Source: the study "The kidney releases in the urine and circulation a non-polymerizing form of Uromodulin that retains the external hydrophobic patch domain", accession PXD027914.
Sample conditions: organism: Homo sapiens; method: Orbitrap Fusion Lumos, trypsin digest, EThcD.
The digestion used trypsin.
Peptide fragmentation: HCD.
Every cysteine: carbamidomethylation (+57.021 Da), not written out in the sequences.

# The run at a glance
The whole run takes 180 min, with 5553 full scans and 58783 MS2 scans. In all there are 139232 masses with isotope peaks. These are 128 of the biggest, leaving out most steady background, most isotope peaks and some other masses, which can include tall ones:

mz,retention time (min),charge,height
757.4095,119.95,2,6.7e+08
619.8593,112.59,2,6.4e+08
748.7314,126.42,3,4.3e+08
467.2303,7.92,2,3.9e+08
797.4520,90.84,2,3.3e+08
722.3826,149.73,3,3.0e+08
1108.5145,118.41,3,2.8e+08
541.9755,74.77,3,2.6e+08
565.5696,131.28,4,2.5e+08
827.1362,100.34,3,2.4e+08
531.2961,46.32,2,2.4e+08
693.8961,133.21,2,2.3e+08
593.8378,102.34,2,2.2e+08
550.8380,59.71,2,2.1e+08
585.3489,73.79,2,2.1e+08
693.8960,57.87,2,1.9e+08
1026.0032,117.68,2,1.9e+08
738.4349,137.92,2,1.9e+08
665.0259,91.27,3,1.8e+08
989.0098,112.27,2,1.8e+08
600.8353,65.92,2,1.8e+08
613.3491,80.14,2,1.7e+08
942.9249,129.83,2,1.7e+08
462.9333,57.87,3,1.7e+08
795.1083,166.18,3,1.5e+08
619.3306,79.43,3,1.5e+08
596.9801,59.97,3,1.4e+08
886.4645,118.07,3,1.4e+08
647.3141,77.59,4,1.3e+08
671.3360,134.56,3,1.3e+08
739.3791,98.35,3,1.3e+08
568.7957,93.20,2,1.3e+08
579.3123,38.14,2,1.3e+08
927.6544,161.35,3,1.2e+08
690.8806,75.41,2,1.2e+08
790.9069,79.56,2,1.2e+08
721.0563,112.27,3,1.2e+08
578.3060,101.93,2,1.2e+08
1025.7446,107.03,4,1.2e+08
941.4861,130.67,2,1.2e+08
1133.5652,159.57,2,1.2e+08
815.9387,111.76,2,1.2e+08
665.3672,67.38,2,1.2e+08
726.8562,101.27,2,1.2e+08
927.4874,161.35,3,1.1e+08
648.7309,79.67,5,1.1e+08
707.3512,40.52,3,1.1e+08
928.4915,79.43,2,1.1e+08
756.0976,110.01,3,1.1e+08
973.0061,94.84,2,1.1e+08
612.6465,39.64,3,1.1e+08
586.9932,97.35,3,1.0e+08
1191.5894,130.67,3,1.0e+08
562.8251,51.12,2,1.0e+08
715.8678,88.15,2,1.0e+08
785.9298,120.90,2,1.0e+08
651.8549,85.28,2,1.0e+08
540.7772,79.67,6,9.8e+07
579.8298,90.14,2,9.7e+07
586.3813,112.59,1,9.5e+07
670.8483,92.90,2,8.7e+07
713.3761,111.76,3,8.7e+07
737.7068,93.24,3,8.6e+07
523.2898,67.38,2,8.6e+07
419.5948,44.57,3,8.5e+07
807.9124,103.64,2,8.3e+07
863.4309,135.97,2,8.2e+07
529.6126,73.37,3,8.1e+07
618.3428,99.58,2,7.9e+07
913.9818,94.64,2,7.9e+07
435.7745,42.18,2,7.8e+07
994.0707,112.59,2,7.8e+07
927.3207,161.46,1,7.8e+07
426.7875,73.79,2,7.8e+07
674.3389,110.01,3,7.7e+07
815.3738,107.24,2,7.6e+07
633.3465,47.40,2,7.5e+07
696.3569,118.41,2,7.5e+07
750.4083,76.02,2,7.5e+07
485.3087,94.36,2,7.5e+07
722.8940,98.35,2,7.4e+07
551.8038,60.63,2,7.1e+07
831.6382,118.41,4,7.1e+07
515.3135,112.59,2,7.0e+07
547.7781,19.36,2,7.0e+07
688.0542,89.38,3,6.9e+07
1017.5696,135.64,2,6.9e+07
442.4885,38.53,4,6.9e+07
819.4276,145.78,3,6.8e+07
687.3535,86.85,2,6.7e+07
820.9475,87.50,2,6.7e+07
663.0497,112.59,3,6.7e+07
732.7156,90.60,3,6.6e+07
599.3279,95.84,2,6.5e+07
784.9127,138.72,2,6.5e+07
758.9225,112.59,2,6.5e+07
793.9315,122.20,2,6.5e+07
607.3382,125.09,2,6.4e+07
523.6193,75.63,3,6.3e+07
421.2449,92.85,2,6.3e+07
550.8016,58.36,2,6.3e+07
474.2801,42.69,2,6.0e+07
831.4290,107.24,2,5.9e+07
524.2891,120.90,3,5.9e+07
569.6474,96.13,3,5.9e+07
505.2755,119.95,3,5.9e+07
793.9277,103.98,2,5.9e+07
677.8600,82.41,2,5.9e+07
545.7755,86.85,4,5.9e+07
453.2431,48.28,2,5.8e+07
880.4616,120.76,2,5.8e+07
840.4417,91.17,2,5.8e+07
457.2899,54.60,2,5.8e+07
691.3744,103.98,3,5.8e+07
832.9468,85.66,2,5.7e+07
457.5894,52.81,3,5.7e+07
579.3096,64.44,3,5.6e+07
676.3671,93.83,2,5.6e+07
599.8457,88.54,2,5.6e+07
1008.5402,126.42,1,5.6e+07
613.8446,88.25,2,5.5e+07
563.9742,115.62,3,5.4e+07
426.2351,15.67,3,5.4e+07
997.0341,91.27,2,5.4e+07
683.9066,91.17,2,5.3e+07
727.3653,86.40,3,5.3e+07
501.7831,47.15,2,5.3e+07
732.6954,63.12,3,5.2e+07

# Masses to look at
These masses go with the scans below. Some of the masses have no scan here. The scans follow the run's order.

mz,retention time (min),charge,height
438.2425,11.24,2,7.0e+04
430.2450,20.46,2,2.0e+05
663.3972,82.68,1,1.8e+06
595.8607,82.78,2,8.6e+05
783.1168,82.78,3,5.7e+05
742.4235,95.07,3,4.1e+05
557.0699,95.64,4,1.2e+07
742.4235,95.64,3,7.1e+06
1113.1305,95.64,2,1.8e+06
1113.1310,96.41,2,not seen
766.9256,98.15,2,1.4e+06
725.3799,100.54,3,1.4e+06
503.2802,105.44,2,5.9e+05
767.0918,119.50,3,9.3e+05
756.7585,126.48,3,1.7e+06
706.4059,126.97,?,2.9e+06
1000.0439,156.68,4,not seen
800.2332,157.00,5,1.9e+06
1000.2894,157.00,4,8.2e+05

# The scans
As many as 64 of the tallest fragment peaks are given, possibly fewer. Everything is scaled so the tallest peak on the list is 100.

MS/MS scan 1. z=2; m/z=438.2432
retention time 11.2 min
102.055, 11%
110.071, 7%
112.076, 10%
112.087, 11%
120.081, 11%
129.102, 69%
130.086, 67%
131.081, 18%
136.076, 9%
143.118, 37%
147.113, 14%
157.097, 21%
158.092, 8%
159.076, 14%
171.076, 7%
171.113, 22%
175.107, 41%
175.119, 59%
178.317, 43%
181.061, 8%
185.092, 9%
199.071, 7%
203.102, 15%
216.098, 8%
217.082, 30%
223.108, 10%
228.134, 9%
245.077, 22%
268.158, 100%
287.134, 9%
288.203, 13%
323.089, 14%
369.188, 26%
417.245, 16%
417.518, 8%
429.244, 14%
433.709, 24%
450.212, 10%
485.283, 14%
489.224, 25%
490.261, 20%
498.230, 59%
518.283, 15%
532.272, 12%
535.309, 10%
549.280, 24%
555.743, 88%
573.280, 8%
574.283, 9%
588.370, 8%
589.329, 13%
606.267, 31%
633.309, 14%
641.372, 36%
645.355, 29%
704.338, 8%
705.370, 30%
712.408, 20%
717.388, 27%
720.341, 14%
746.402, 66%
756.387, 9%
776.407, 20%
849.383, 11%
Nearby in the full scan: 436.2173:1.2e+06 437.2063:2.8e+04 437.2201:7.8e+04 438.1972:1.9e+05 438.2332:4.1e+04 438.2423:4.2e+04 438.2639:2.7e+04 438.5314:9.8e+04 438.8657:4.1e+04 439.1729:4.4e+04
Identified fragments: 175.119 y1, 450.212 y3, 549.280 y4, 705.370 y6, 776.407 y7, 171.113 b2, 228.134 b3, 158.092 y1-17, 485.283 y4-64, 641.372 y6-64, 712.408 y7-64, 143.118 a2, 112.087 Imm-R-17
Suggested sequence: VAGVVM(+15.99)QR - 99%
Probably mixed in: SAGAVSVER (2+, m/z 438.23): 159.076 b2, 216.098 b3, 287.134 b4, 490.261 y4, 589.329 y5, 717.388 y7

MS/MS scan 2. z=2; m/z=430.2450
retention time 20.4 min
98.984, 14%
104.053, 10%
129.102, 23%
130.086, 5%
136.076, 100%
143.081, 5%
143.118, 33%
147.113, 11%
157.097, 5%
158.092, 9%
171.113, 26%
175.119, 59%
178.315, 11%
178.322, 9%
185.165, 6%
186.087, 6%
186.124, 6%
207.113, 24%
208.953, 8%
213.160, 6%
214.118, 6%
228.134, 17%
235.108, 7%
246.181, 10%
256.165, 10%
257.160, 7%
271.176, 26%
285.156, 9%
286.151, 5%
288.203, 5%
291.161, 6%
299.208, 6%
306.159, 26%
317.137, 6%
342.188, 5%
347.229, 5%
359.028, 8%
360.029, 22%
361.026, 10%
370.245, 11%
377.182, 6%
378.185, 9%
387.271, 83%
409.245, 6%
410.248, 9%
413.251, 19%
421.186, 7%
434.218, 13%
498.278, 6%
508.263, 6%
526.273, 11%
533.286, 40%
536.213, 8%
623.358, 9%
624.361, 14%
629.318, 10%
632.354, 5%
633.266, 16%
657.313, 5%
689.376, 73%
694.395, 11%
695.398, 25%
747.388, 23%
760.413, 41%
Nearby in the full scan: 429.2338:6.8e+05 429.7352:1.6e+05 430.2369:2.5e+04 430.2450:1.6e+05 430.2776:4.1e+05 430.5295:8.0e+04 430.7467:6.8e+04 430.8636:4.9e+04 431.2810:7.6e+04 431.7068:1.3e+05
Relative to scan 1, this peptide measures about 16.00 Da lighter. The peaks in common include scan 1's b2, b3 and y1. Moved by the same mass: that scan's y3 to 434.218, y4 to 533.286, y6 to 689.376, y7 to 760.413.
Identified fragments: 175.119 y1, 434.218 y3, 533.286 y4, 632.354 y5, 689.376 y6, 760.413 y7, 171.113 b2, 228.134 b3, 158.092 y1-17, 286.151 y2-17, 143.118 a2, 256.165 GVV internal, 104.053 Imm-M
Suggested sequence: VAGVVMQR - 99%

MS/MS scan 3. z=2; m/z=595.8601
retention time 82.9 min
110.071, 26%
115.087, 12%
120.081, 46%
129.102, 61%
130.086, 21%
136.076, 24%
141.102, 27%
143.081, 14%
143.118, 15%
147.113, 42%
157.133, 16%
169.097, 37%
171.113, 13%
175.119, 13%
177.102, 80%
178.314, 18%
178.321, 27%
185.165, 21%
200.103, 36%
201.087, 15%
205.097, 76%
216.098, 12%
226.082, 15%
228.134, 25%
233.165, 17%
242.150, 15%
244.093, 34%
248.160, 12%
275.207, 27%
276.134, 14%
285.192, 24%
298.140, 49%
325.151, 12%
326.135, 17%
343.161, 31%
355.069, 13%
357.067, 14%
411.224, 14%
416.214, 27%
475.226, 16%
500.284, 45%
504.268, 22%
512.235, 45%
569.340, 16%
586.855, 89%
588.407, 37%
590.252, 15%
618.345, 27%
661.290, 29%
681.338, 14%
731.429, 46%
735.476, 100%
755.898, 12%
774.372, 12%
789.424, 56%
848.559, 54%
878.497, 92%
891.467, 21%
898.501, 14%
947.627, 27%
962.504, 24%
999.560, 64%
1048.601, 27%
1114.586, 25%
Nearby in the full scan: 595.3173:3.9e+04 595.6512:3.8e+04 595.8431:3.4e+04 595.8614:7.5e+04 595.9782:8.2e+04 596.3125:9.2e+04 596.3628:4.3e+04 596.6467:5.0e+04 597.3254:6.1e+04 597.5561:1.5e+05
Identified fragments: 147.113 y1, 275.207 y2, 588.407 y5, 735.476 y6, 848.559 y7, 947.627 y8, 244.093 b2, 343.161 b3, 129.102 y1-18, 130.086 y1-17, 226.082 b2-18, 325.151 b3-18, 326.135 b3-17, 898.501 b8-18, 216.098 a2, 586.855 precursor-18^2, 120.081 Imm-F
Suggested sequence: QDVIFSLLKK - 99%
Probably mixed in: GFAPAEVDPIGYHAITK (3+, m/z 595.98): 205.097 b2, 248.160 y2, 276.134 b3, 569.340 y5, 789.424 y7, 999.560 y9, 1114.586 y10

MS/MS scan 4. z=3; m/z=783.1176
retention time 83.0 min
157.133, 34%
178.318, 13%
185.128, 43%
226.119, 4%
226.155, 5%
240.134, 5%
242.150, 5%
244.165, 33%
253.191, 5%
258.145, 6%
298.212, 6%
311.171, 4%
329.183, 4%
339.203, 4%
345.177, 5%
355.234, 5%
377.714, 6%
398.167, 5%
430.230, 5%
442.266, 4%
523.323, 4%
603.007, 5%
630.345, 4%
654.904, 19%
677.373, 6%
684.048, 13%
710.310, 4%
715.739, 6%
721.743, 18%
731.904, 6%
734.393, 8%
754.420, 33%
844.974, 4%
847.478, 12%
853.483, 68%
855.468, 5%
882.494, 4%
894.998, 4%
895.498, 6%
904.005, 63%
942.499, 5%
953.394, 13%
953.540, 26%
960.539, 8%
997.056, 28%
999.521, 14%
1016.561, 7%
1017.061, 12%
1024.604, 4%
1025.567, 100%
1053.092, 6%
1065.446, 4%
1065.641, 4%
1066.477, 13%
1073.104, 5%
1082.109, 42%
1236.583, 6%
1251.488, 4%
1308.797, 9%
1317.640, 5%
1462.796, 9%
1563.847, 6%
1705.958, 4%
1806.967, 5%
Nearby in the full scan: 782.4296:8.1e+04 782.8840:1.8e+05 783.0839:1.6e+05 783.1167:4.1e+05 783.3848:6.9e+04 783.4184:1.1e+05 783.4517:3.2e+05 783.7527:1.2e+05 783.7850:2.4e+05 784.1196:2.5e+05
Identified fragments: 244.165 y2, 430.230 y4, 630.345 y6, 1705.958 y16, 904.005 y17^2, 953.540 y18^2, 997.056 y19^2, 1025.567 y20^2, 684.048 y20^3, 1082.109 y21^2, 721.743 y21^3, 185.128 b2, 298.212 b3, 355.234 b4, 442.266 b5, 853.483 b9, 226.155 y2-18, 844.974 y16-17^2, 894.998 y17-18^2, 895.498 y17-17^2, 1016.561 y20-18^2, 1017.061 y20-17^2, 1073.104 y21-18^2, 523.323 b6-18, 157.133 a2, 240.134 LGS-18 internal, 258.145 LGS internal, 345.177 GSVT internal
Suggested sequence: ALLGSVTPNPDKRAIALSIGEPK - 90%
Probably mixed in: HLQAAGVGLLSATEGSTPPAVSGAR (3+, m/z 783.08): 677.373 b7, 734.393 b8, 754.420 y8, 847.478 b9, 855.468 y9, 942.499 y10, 999.521 y11

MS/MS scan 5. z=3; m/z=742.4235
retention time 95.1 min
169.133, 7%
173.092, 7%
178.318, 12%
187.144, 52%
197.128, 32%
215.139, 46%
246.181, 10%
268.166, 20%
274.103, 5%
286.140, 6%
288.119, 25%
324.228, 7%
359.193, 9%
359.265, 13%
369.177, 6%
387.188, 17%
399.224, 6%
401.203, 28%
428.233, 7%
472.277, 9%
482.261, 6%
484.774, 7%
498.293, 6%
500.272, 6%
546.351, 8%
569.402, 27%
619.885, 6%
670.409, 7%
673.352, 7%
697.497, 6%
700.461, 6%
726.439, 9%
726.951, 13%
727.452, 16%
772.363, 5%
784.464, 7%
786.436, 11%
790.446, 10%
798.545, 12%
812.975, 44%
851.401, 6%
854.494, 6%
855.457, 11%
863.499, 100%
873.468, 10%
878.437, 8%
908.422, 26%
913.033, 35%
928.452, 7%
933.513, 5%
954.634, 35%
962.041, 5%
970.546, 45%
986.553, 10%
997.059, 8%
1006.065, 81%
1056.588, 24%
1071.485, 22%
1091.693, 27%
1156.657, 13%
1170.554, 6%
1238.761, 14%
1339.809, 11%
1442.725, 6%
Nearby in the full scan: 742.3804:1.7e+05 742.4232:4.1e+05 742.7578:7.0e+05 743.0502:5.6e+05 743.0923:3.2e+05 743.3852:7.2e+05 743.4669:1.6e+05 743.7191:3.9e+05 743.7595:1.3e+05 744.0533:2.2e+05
Identified fragments: 246.181 y2, 359.265 y3, 569.402 y5, 697.497 y6, 798.545 y7, 954.634 y9, 1091.693 y10, 546.351 y10^2, 1238.761 y11, 619.885 y11^2, 1339.809 y12, 670.409 y12^2, 726.951 y13^2, 784.464 y14^2, 812.975 y15^2, 863.499 y16^2, 913.033 y17^2, 970.546 y18^2, 1006.065 y19^2, 1056.588 y20^2, 215.139 b2, 401.203 b4, 500.272 b5, 854.494 y16-18^2, 962.041 y18-17^2, 997.059 y19-18^2, 197.128 b2-18, 268.166 b3-18, 482.261 b5-18, 187.144 a2, 472.277 a5, 173.092 TA internal, 274.103 TGD internal, 286.140 ADV internal, 288.119 TAD internal, 324.228 PIL internal, 387.188 TADV internal, 727.452 y13^2+i
Suggested sequence: LTADVTGDLTFHGVTKPILVK - 99%

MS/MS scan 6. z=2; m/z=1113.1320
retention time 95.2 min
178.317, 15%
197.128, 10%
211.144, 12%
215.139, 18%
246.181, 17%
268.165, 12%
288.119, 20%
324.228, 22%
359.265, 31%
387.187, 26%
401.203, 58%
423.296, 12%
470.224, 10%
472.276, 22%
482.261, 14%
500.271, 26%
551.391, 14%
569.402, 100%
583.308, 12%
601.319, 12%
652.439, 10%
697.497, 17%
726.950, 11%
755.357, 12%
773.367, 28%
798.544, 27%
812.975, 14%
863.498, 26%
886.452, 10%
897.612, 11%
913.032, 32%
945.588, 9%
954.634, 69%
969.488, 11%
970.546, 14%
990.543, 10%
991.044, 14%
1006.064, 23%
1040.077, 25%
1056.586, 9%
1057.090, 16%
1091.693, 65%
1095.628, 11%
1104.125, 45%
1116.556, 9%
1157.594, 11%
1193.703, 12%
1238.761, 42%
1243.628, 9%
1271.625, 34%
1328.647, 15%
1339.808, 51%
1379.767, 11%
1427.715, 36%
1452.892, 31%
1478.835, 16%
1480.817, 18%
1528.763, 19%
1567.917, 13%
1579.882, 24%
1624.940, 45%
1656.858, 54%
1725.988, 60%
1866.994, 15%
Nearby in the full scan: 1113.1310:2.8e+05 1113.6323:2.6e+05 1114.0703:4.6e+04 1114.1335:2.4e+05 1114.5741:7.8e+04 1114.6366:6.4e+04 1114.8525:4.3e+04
The same neutral mass as scan 5, at another charge and at about the same time. The peaks in common include scan 5's y12, y13^2, y15^2, y16^2, y17^2, y18^2, y19^2 and y20^2.
Identified fragments: 246.181 y2, 359.265 y3, 569.402 y5, 697.497 y6, 798.544 y7, 897.612 y8, 954.634 y9, 1091.693 y10, 1238.761 y11, 1339.808 y12, 1452.892 y13, 726.950 y13^2, 1567.917 y14, 1624.940 y15, 812.975 y15^2, 1725.988 y16, 863.498 y16^2, 913.032 y17^2, 970.546 y18^2, 1006.064 y19^2, 1056.586 y20^2, 215.139 b2, 401.203 b4, 500.271 b5, 601.319 b6, 773.367 b8, 886.452 b9, 1271.625 b12, 1328.647 b13, 1427.715 b14, 1528.763 b15, 1656.858 b16, 1866.994 b18, 990.543 b19^2, 1040.077 b20^2, 197.128 b2-18, 268.165 b3-18, 482.261 b5-18, 583.308 b6-18, 755.357 b8-18, 969.488 b10-18, 1116.556 b11-18, 472.276 a5, 1243.628 a12, 1104.125 precursor-18^2, 211.144 PI internal, 288.119 TAD internal, 324.228 PIL internal, 387.187 TADV internal, 423.296 PILV internal, 991.044 b19^2+i, 1057.090 y20^2+i
Suggested sequence: LTADVTGDLTFHGVTKPILVK - 99%

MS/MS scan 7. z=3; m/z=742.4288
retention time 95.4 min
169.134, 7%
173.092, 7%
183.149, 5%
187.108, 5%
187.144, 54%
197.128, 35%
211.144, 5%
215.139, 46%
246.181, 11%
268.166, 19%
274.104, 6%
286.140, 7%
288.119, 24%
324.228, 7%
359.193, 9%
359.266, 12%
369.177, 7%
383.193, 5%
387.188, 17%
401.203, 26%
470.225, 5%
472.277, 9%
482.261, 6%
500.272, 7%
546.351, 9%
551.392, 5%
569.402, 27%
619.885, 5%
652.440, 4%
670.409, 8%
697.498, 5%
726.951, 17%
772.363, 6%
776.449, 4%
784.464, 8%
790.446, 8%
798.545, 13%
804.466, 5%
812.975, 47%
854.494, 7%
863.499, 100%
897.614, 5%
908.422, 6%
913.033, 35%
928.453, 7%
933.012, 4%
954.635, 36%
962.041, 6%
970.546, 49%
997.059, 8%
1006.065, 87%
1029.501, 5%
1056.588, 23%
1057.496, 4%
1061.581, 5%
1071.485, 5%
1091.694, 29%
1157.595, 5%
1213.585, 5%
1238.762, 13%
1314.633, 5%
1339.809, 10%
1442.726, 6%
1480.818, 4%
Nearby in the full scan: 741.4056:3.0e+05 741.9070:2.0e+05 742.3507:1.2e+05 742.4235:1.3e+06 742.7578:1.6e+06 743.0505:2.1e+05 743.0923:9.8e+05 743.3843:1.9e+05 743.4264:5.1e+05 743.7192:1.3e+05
The same neutral mass as scan 6, at another charge and at about the same time. Recurring here: that scan's y12, y13^2, y15^2, y16^2, y17^2, y18^2, y19^2 and y20^2.
Identified fragments: 246.181 y2, 359.266 y3, 569.402 y5, 697.498 y6, 798.545 y7, 897.614 y8, 954.635 y9, 1091.694 y10, 546.351 y10^2, 1238.762 y11, 619.885 y11^2, 1339.809 y12, 670.409 y12^2, 726.951 y13^2, 784.464 y14^2, 812.975 y15^2, 863.499 y16^2, 913.033 y17^2, 970.546 y18^2, 1006.065 y19^2, 1056.588 y20^2, 215.139 b2, 401.203 b4, 500.272 b5, 804.466 y15-17^2, 854.494 y16-18^2, 962.041 y18-17^2, 997.059 y19-18^2, 197.128 b2-18, 268.166 b3-18, 383.193 b4-18, 482.261 b5-18, 187.144 a2, 472.277 a5, 173.092 TA internal, 183.149 PI-28 internal, 211.144 PI internal, 274.104 TGD internal, 286.140 ADV internal, 288.119 TAD internal, 324.228 PIL internal, 387.188 TADV internal
Suggested sequence: LTADVTGDLTFHGVTKPILVK - 90%

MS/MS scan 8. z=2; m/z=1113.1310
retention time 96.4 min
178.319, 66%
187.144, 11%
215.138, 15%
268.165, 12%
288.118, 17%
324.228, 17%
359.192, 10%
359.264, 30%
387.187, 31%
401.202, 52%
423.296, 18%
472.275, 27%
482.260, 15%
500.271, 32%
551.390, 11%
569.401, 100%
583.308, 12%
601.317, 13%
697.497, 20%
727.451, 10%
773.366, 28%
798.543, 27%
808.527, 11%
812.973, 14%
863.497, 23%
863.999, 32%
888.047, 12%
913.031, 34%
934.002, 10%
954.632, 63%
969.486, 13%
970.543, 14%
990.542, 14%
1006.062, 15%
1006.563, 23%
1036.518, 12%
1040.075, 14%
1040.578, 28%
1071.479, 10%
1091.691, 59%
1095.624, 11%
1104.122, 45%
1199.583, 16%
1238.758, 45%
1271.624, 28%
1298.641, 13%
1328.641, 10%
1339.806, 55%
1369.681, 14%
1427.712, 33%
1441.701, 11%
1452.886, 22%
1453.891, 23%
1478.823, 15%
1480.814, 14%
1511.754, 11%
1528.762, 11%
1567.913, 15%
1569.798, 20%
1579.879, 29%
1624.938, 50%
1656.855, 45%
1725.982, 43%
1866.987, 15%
The same neutral mass as scan 5, at another charge. Shared peaks include that scan's y10, y11, y12, y15^2, y16^2, y17^2, y18^2 and y19^2.
Identified fragments: 359.264 y3, 569.401 y5, 697.497 y6, 798.543 y7, 954.632 y9, 1091.691 y10, 1238.758 y11, 1339.806 y12, 1452.886 y13, 1567.913 y14, 1624.938 y15, 812.973 y15^2, 1725.982 y16, 863.497 y16^2, 913.031 y17^2, 970.543 y18^2, 1006.062 y19^2, 215.138 b2, 401.202 b4, 500.271 b5, 601.317 b6, 773.366 b8, 1271.624 b12, 1328.641 b13, 1427.712 b14, 1528.762 b15, 1656.855 b16, 1866.987 b18, 934.002 b18^2, 990.542 b19^2, 1040.075 b20^2, 268.165 b3-18, 482.260 b5-18, 583.308 b6-18, 969.486 b10-18, 187.144 a2, 472.275 a5, 1104.122 precursor-18^2, 288.118 TAD internal, 324.228 PIL internal, 387.187 TADV internal, 423.296 PILV internal, 863.999 y16^2+i, 1006.563 y19^2+i, 1040.578 b20^2+i, 1453.891 y13+i
Suggested sequence: LTADVTGDLTFHGVTKPILVK - 99%

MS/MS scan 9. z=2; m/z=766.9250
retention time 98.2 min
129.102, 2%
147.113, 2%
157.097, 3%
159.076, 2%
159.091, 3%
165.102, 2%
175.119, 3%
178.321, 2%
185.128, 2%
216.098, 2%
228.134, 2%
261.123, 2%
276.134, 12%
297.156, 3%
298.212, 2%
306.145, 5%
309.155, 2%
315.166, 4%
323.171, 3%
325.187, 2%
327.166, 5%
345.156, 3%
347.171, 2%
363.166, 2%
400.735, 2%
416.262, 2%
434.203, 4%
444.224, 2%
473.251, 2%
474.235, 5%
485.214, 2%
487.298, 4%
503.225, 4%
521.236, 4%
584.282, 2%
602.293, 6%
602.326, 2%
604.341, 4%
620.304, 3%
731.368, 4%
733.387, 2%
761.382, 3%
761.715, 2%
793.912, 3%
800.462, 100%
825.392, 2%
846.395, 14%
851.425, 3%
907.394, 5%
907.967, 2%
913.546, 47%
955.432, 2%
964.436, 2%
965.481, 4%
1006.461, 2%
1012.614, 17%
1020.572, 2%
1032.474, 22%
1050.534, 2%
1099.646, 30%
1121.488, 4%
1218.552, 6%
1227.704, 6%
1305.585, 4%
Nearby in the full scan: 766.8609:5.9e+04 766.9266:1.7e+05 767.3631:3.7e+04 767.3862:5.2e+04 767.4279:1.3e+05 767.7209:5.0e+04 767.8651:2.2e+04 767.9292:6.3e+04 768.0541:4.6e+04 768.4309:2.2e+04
Identified fragments: 175.119 y1, 416.262 y4, 604.341 y6, 800.462 y8, 400.735 y8^2, 913.546 y9, 1012.614 y10, 1099.646 y11, 1227.704 y12, 159.076 b2, 306.145 b3, 434.203 b4, 521.236 b5, 620.304 b6, 733.387 b7, 503.225 b5-18, 602.293 b6-18, 185.128 LA internal, 216.098 QS internal, 276.134 FQ internal, 345.156 FQS-18 internal, 347.171 AFQ internal, 363.166 FQS internal
Suggested sequence: SAFQSVIPVSTGLAR - 99%
Probably mixed in: VGASWWDEDAGALR (2+, m/z 766.86): 157.097 b2, 228.134 b3, 315.166 b4, 487.298 y5, 602.326 y6, 731.368 y7, 846.395 y8, 1032.474 y9, 1218.552 y10, 1305.585 y11

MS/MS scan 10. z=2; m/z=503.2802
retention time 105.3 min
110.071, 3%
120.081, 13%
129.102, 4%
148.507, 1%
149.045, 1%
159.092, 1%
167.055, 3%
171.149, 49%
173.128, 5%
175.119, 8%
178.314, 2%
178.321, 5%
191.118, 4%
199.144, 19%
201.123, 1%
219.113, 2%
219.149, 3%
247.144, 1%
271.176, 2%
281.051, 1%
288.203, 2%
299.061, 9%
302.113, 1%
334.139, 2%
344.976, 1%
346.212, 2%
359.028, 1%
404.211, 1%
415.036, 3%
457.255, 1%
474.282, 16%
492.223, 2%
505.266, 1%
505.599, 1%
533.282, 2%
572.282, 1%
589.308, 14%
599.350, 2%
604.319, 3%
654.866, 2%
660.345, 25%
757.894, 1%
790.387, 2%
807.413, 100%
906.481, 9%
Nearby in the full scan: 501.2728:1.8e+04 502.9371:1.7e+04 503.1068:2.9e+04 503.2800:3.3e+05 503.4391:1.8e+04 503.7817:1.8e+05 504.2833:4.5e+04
Identified fragments: 175.119 y1, 288.203 y2, 474.282 y3, 589.308 y4, 660.345 y5, 807.413 y6, 404.211 y6^2, 906.481 y7, 199.144 b2, 346.212 b3, 271.176 y2-17, 457.255 y3-17, 572.282 y4-17, 790.387 y6-17, 171.149 a2, 191.118 FA-28 internal, 219.113 FA internal, 219.149 VF-28 internal, 247.144 VF internal, 302.113 DW internal, 334.139 FAD internal, 120.081 Imm-F, 159.092 Imm-W
Suggested sequence: VVFADWLR - 99%

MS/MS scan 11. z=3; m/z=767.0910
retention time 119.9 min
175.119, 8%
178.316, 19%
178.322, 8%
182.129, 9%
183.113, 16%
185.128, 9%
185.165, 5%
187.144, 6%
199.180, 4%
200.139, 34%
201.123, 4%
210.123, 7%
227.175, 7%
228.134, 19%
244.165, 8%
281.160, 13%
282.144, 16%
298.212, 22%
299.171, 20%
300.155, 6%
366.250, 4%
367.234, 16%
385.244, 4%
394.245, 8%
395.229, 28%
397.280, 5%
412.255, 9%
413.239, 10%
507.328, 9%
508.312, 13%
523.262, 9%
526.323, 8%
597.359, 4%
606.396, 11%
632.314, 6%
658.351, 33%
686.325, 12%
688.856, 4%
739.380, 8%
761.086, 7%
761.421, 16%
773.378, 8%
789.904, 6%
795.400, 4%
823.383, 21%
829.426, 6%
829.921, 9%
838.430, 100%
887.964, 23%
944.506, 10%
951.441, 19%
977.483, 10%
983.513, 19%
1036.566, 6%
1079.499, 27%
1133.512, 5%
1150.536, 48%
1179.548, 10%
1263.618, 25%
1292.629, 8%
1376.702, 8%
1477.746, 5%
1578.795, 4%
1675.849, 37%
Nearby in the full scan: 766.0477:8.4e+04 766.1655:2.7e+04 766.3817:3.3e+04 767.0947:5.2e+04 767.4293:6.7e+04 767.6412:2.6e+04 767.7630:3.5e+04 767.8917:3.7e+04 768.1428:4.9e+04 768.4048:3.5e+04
Identified fragments: 175.119 y1, 523.262 y4, 686.325 y5, 823.383 y6, 951.441 y7, 1079.499 y8, 1150.536 y9, 1263.618 y10, 632.314 y10^2, 1376.702 y11, 688.856 y11^2, 1477.746 y12, 739.380 y12^2, 1578.795 y13, 789.904 y13^2, 1675.849 y14, 838.430 y14^2, 887.964 y15^2, 944.506 y16^2, 1036.566 y18^2, 228.134 b2, 299.171 b3, 412.255 b4, 1133.512 y9-17, 829.426 y14-18^2, 829.921 y14-17^2, 210.123 b2-18, 281.160 b3-18, 282.144 b3-17, 394.245 b4-18, 395.229 b4-17, 507.328 b5-18, 508.312 b5-17, 606.396 b6-18, 200.139 a2, 761.086 precursor-18^3, 185.128 AI internal, 199.180 IL-28 internal, 227.175 IL internal, 298.212 AIL internal, 300.155 PTT internal, 397.280 VAIL internal, 413.239 PTTL internal, 526.323 PTTLL internal, 597.359 PTTLLA internal, 761.421 precursor-18^3+i
Suggested sequence: QVAILVPTTLLAQQHYNSFR - 99%

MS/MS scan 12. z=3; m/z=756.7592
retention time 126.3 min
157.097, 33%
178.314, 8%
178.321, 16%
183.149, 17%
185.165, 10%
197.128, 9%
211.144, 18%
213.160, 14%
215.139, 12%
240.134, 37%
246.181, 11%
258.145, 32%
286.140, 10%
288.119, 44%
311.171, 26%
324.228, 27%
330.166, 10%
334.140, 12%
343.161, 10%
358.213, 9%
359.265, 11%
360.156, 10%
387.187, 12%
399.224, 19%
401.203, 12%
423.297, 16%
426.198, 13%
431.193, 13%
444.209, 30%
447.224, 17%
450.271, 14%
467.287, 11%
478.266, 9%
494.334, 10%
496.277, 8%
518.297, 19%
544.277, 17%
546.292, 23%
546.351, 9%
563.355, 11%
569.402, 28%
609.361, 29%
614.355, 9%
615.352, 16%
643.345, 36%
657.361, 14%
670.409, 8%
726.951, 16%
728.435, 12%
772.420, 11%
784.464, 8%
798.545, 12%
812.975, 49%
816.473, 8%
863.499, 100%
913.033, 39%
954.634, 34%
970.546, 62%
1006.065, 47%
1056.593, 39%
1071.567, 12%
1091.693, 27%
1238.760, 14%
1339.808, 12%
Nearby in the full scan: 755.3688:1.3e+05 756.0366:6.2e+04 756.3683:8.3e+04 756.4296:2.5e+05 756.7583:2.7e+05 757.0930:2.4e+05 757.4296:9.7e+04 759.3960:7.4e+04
Compared with scan 7, this peptide measures about 42.99 Da heavier. Recurring here: scan 7's y13^2, y14^2, y15^2, y16^2, y17^2, y18^2, y19^2 and y20^2.
Identified fragments: 246.181 y2, 359.265 y3, 569.402 y5, 798.545 y7, 954.634 y9, 1091.693 y10, 546.351 y10^2, 1238.760 y11, 1339.808 y12, 670.409 y12^2, 726.951 y13^2, 784.464 y14^2, 812.975 y15^2, 863.499 y16^2, 913.033 y17^2, 970.546 y18^2, 1006.065 y19^2, 1056.593 y20^2, 157.097 b1, 258.145 b2, 444.209 b4, 240.134 b2-18, 311.171 b3-18, 426.198 b4-18, 183.149 PI-28 internal, 185.165 LV-28 internal, 197.128 LT-18 internal, 211.144 PI internal, 213.160 LV internal, 215.139 LT internal, 286.140 ADV internal, 288.119 TAD internal, 324.228 PIL internal, 330.166 DLT internal, 387.187 TADV internal, 423.297 PILV internal
Suggested sequence: (+43.01)-LTADVTGDLTFHGVTKPILVK - 75%

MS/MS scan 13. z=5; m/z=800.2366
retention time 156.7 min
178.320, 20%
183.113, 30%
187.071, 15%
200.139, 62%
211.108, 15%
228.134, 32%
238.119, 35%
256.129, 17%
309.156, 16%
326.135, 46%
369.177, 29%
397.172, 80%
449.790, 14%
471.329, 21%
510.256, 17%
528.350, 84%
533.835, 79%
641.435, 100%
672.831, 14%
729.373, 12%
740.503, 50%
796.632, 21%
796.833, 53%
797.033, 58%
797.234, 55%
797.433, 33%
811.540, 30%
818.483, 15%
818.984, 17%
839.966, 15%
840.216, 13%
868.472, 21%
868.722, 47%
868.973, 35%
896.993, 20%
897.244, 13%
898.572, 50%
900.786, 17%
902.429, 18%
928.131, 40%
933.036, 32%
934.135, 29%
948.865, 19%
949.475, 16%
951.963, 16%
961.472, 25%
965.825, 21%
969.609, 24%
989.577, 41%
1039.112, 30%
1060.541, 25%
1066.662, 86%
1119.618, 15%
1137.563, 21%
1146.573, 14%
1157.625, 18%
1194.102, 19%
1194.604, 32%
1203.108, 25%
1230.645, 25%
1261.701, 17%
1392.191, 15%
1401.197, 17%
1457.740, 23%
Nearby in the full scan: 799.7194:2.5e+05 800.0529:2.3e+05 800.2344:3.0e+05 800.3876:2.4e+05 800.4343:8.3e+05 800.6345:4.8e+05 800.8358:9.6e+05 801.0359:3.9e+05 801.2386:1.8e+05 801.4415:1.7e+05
Identified fragments: 471.329 y4, 528.350 y5, 641.435 y6, 740.503 y7, 811.540 y8, 898.572 y9, 449.790 y9^2, 969.609 y10, 1066.662 y11, 533.835 y11^2, 818.483 y16^2, 933.036 y19^2, 989.577 y20^2, 1039.112 y21^2, 1261.701 y26^2, 1157.625 y35^3, 228.134 b2, 211.108 b2-17, 326.135 b3-17, 397.172 b4-17, 510.256 b5-17, 672.831 b13-18^2, 1457.740 b14-18, 729.373 b14-18^2, 902.429 b18-18^2, 951.963 b19-18^2, 1401.197 b28-17^2, 200.139 a2, 796.632 precursor-18^5, 796.833 precursor-17^5, 187.071 DA internal, 238.119 PAS-18 internal, 256.129 PAS internal, 797.033 precursor-17^5+i, 797.234 precursor-17^5+2i, 797.433 precursor-17^5+3i, 818.984 y16^2+i
Suggested sequence: QVDALDAEALQHAISGSDVVISAAHFATLPASAVIGPVKK - 90%

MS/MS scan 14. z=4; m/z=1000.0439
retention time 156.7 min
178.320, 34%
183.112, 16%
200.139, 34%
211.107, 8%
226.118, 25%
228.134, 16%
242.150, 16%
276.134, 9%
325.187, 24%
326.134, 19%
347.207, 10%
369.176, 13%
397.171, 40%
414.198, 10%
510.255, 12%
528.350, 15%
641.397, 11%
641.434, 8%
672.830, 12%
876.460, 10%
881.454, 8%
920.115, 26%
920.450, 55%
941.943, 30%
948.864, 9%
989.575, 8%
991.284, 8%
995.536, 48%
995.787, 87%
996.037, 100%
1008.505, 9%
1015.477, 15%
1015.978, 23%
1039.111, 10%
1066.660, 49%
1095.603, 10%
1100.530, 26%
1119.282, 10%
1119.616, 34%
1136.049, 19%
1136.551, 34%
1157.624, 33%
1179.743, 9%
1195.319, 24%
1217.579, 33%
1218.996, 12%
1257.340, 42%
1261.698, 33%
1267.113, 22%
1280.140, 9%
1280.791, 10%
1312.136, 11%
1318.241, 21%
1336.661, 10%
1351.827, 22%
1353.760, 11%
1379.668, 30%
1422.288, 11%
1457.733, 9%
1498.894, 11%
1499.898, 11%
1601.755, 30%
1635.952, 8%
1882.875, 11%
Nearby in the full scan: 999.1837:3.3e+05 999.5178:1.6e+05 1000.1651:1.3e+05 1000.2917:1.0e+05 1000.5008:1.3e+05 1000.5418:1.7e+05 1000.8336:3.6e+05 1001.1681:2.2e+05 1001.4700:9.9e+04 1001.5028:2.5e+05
The same neutral mass as scan 13, in a different charge state and at about the same time. The peaks in common include that scan's b2, y5, y6, y11, y20^2, y21^2, y26^2 and y35^3.
Identified fragments: 528.350 y5, 641.434 y6, 1066.660 y11, 1179.743 y12, 1280.791 y13, 1351.827 y14, 1498.894 y15, 1635.952 y16, 989.575 y20^2, 1039.111 y21^2, 1261.698 y26^2, 1318.241 y27^2, 1353.760 y28^2, 1422.288 y29^2, 1095.603 y33^3, 1119.282 y34^3, 1157.624 y35^3, 1195.319 y36^3, 1218.996 y37^3, 1257.340 y38^3, 228.134 b2, 414.198 b4, 211.107 b2-17, 326.134 b3-17, 397.171 b4-17, 510.255 b5-17, 1008.505 b10-18, 1136.551 b11-18, 672.830 b13-18^2, 1457.733 b14-18, 200.139 a2, 995.536 precursor-18^4, 995.787 precursor-17^4, 242.150 LQ internal, 996.037 precursor-17^4+i, 1119.616 y34^3+i, 1499.898 y15+i
Suggested sequence: QVDALDAEALQHAISGSDVVISAAHFATLPASAVIGPVKK - 99%

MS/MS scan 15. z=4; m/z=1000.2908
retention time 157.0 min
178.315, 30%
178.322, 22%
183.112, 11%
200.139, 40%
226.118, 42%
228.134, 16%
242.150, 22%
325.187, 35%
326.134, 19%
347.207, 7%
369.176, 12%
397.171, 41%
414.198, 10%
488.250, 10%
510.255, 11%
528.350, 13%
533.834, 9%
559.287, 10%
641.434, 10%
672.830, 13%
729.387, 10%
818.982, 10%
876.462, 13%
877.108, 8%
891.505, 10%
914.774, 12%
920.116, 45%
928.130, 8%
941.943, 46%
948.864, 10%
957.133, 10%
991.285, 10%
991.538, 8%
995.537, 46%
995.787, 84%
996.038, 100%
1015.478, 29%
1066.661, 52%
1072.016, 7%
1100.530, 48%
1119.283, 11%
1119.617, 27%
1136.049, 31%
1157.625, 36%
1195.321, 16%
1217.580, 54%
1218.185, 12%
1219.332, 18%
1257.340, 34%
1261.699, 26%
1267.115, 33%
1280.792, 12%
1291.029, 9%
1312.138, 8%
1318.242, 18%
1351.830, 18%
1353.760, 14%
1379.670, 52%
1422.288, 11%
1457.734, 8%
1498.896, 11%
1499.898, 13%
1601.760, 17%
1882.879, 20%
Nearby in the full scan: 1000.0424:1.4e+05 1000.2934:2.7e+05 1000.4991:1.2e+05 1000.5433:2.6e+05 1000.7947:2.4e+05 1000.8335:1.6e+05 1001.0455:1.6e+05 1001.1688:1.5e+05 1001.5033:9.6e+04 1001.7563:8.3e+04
Identified fragments: 528.350 y5, 641.434 y6, 1066.661 y11, 533.834 y11^2, 1280.792 y13, 1351.830 y14, 1498.896 y15, 1218.185 y25^2, 1261.699 y26^2, 1318.242 y27^2, 1353.760 y28^2, 1422.288 y29^2, 1119.283 y34^3, 1157.625 y35^3, 1195.321 y36^3, 1257.340 y38^3, 228.134 b2, 414.198 b4, 326.134 b3-17, 397.171 b4-17, 510.255 b5-17, 672.830 b13-18^2, 1457.734 b14-18, 200.139 a2, 995.537 precursor-18^4, 995.787 precursor-17^4, 242.150 LQ internal, 996.038 precursor-17^4+i, 1119.617 y34^3+i, 1499.898 y15+i
Suggested sequence: QVDALDAEALQHAISGSDVVISAAHFATLPASAVIGPVKK selected as M+1 - 90%

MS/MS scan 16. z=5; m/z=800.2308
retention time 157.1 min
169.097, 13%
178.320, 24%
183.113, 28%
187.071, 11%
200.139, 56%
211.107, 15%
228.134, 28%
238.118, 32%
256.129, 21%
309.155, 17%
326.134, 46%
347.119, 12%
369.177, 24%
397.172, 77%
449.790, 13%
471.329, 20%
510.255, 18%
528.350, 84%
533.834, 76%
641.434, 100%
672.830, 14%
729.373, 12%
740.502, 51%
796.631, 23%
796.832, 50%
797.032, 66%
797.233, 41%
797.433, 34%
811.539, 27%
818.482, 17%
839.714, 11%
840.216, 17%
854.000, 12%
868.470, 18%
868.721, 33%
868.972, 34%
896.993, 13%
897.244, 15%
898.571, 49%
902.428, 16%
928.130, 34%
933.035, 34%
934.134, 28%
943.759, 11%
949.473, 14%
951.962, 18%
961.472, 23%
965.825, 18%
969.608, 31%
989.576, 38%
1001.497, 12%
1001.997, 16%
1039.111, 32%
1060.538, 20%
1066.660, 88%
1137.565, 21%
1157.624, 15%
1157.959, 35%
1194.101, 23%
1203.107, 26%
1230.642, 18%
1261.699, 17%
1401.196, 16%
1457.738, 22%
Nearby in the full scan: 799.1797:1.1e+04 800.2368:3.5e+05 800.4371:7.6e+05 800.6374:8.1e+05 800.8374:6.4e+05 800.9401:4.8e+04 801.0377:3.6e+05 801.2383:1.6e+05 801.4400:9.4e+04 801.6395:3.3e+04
Same neutral mass as scan 14, in a different charge state and at about the same time. Shared peaks include scan 14's b2, y5, y6, y11, y20^2, y21^2, y26^2 and y35^3.
Identified fragments: 471.329 y4, 528.350 y5, 641.434 y6, 740.502 y7, 811.539 y8, 898.571 y9, 449.790 y9^2, 969.608 y10, 1066.660 y11, 533.834 y11^2, 818.482 y16^2, 854.000 y17^2, 933.035 y19^2, 989.576 y20^2, 1039.111 y21^2, 1261.699 y26^2, 1157.624 y35^3, 228.134 b2, 211.107 b2-17, 326.134 b3-17, 397.172 b4-17, 510.255 b5-17, 672.830 b13-18^2, 1457.738 b14-18, 729.373 b14-18^2, 902.428 b18-18^2, 951.962 b19-18^2, 1001.497 b20-18^2, 1001.997 b20-17^2, 1137.565 b23-17^2, 1401.196 b28-17^2, 200.139 a2, 796.631 precursor-18^5, 796.832 precursor-17^5, 169.097 PA internal, 187.071 DA internal, 238.118 PAS-18 internal, 256.129 PAS internal, 347.119 SGSD internal, 797.032 precursor-17^5+i, 797.233 precursor-17^5+2i, 797.433 precursor-17^5+3i, 1157.959 y35^3+i
Suggested sequence: QVDALDAEALQHAISGSDVVISAAHFATLPASAVIGPVKK - 90%

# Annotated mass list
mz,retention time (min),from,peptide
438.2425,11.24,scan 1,VAGVVM(+15.99)QR
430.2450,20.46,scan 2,VAGVVMQR
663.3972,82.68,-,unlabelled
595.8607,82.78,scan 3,QDVIFSLLKK
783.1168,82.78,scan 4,ALLGSVTPNPDKRAIALSIGEPK
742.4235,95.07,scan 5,LTADVTGDLTFHGVTKPILVK
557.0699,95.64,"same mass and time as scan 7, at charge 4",LTADVTGDLTFHGVTKPILVK
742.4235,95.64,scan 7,LTADVTGDLTFHGVTKPILVK
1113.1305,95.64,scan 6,LTADVTGDLTFHGVTKPILVK
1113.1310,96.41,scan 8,LTADVTGDLTFHGVTKPILVK
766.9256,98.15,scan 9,SAFQSVIPVSTGLAR
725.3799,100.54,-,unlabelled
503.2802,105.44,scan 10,VVFADWLR
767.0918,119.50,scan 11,QVAILVPTTLLAQQHYNSFR
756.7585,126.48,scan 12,(+43.01)-LTADVTGDLTFHGVTKPILVK (uncertain)
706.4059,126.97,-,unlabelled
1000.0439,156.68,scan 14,QVDALDAEALQHAISGSDVVISAAHFATLPASAVIGPVKK
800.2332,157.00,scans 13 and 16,QVDALDAEALQHAISGSDVVISAAHFATLPASAVIGPVKK
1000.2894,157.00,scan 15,QVDALDAEALQHAISGSDVVISAAHFATLPASAVIGPVKK selected as M+1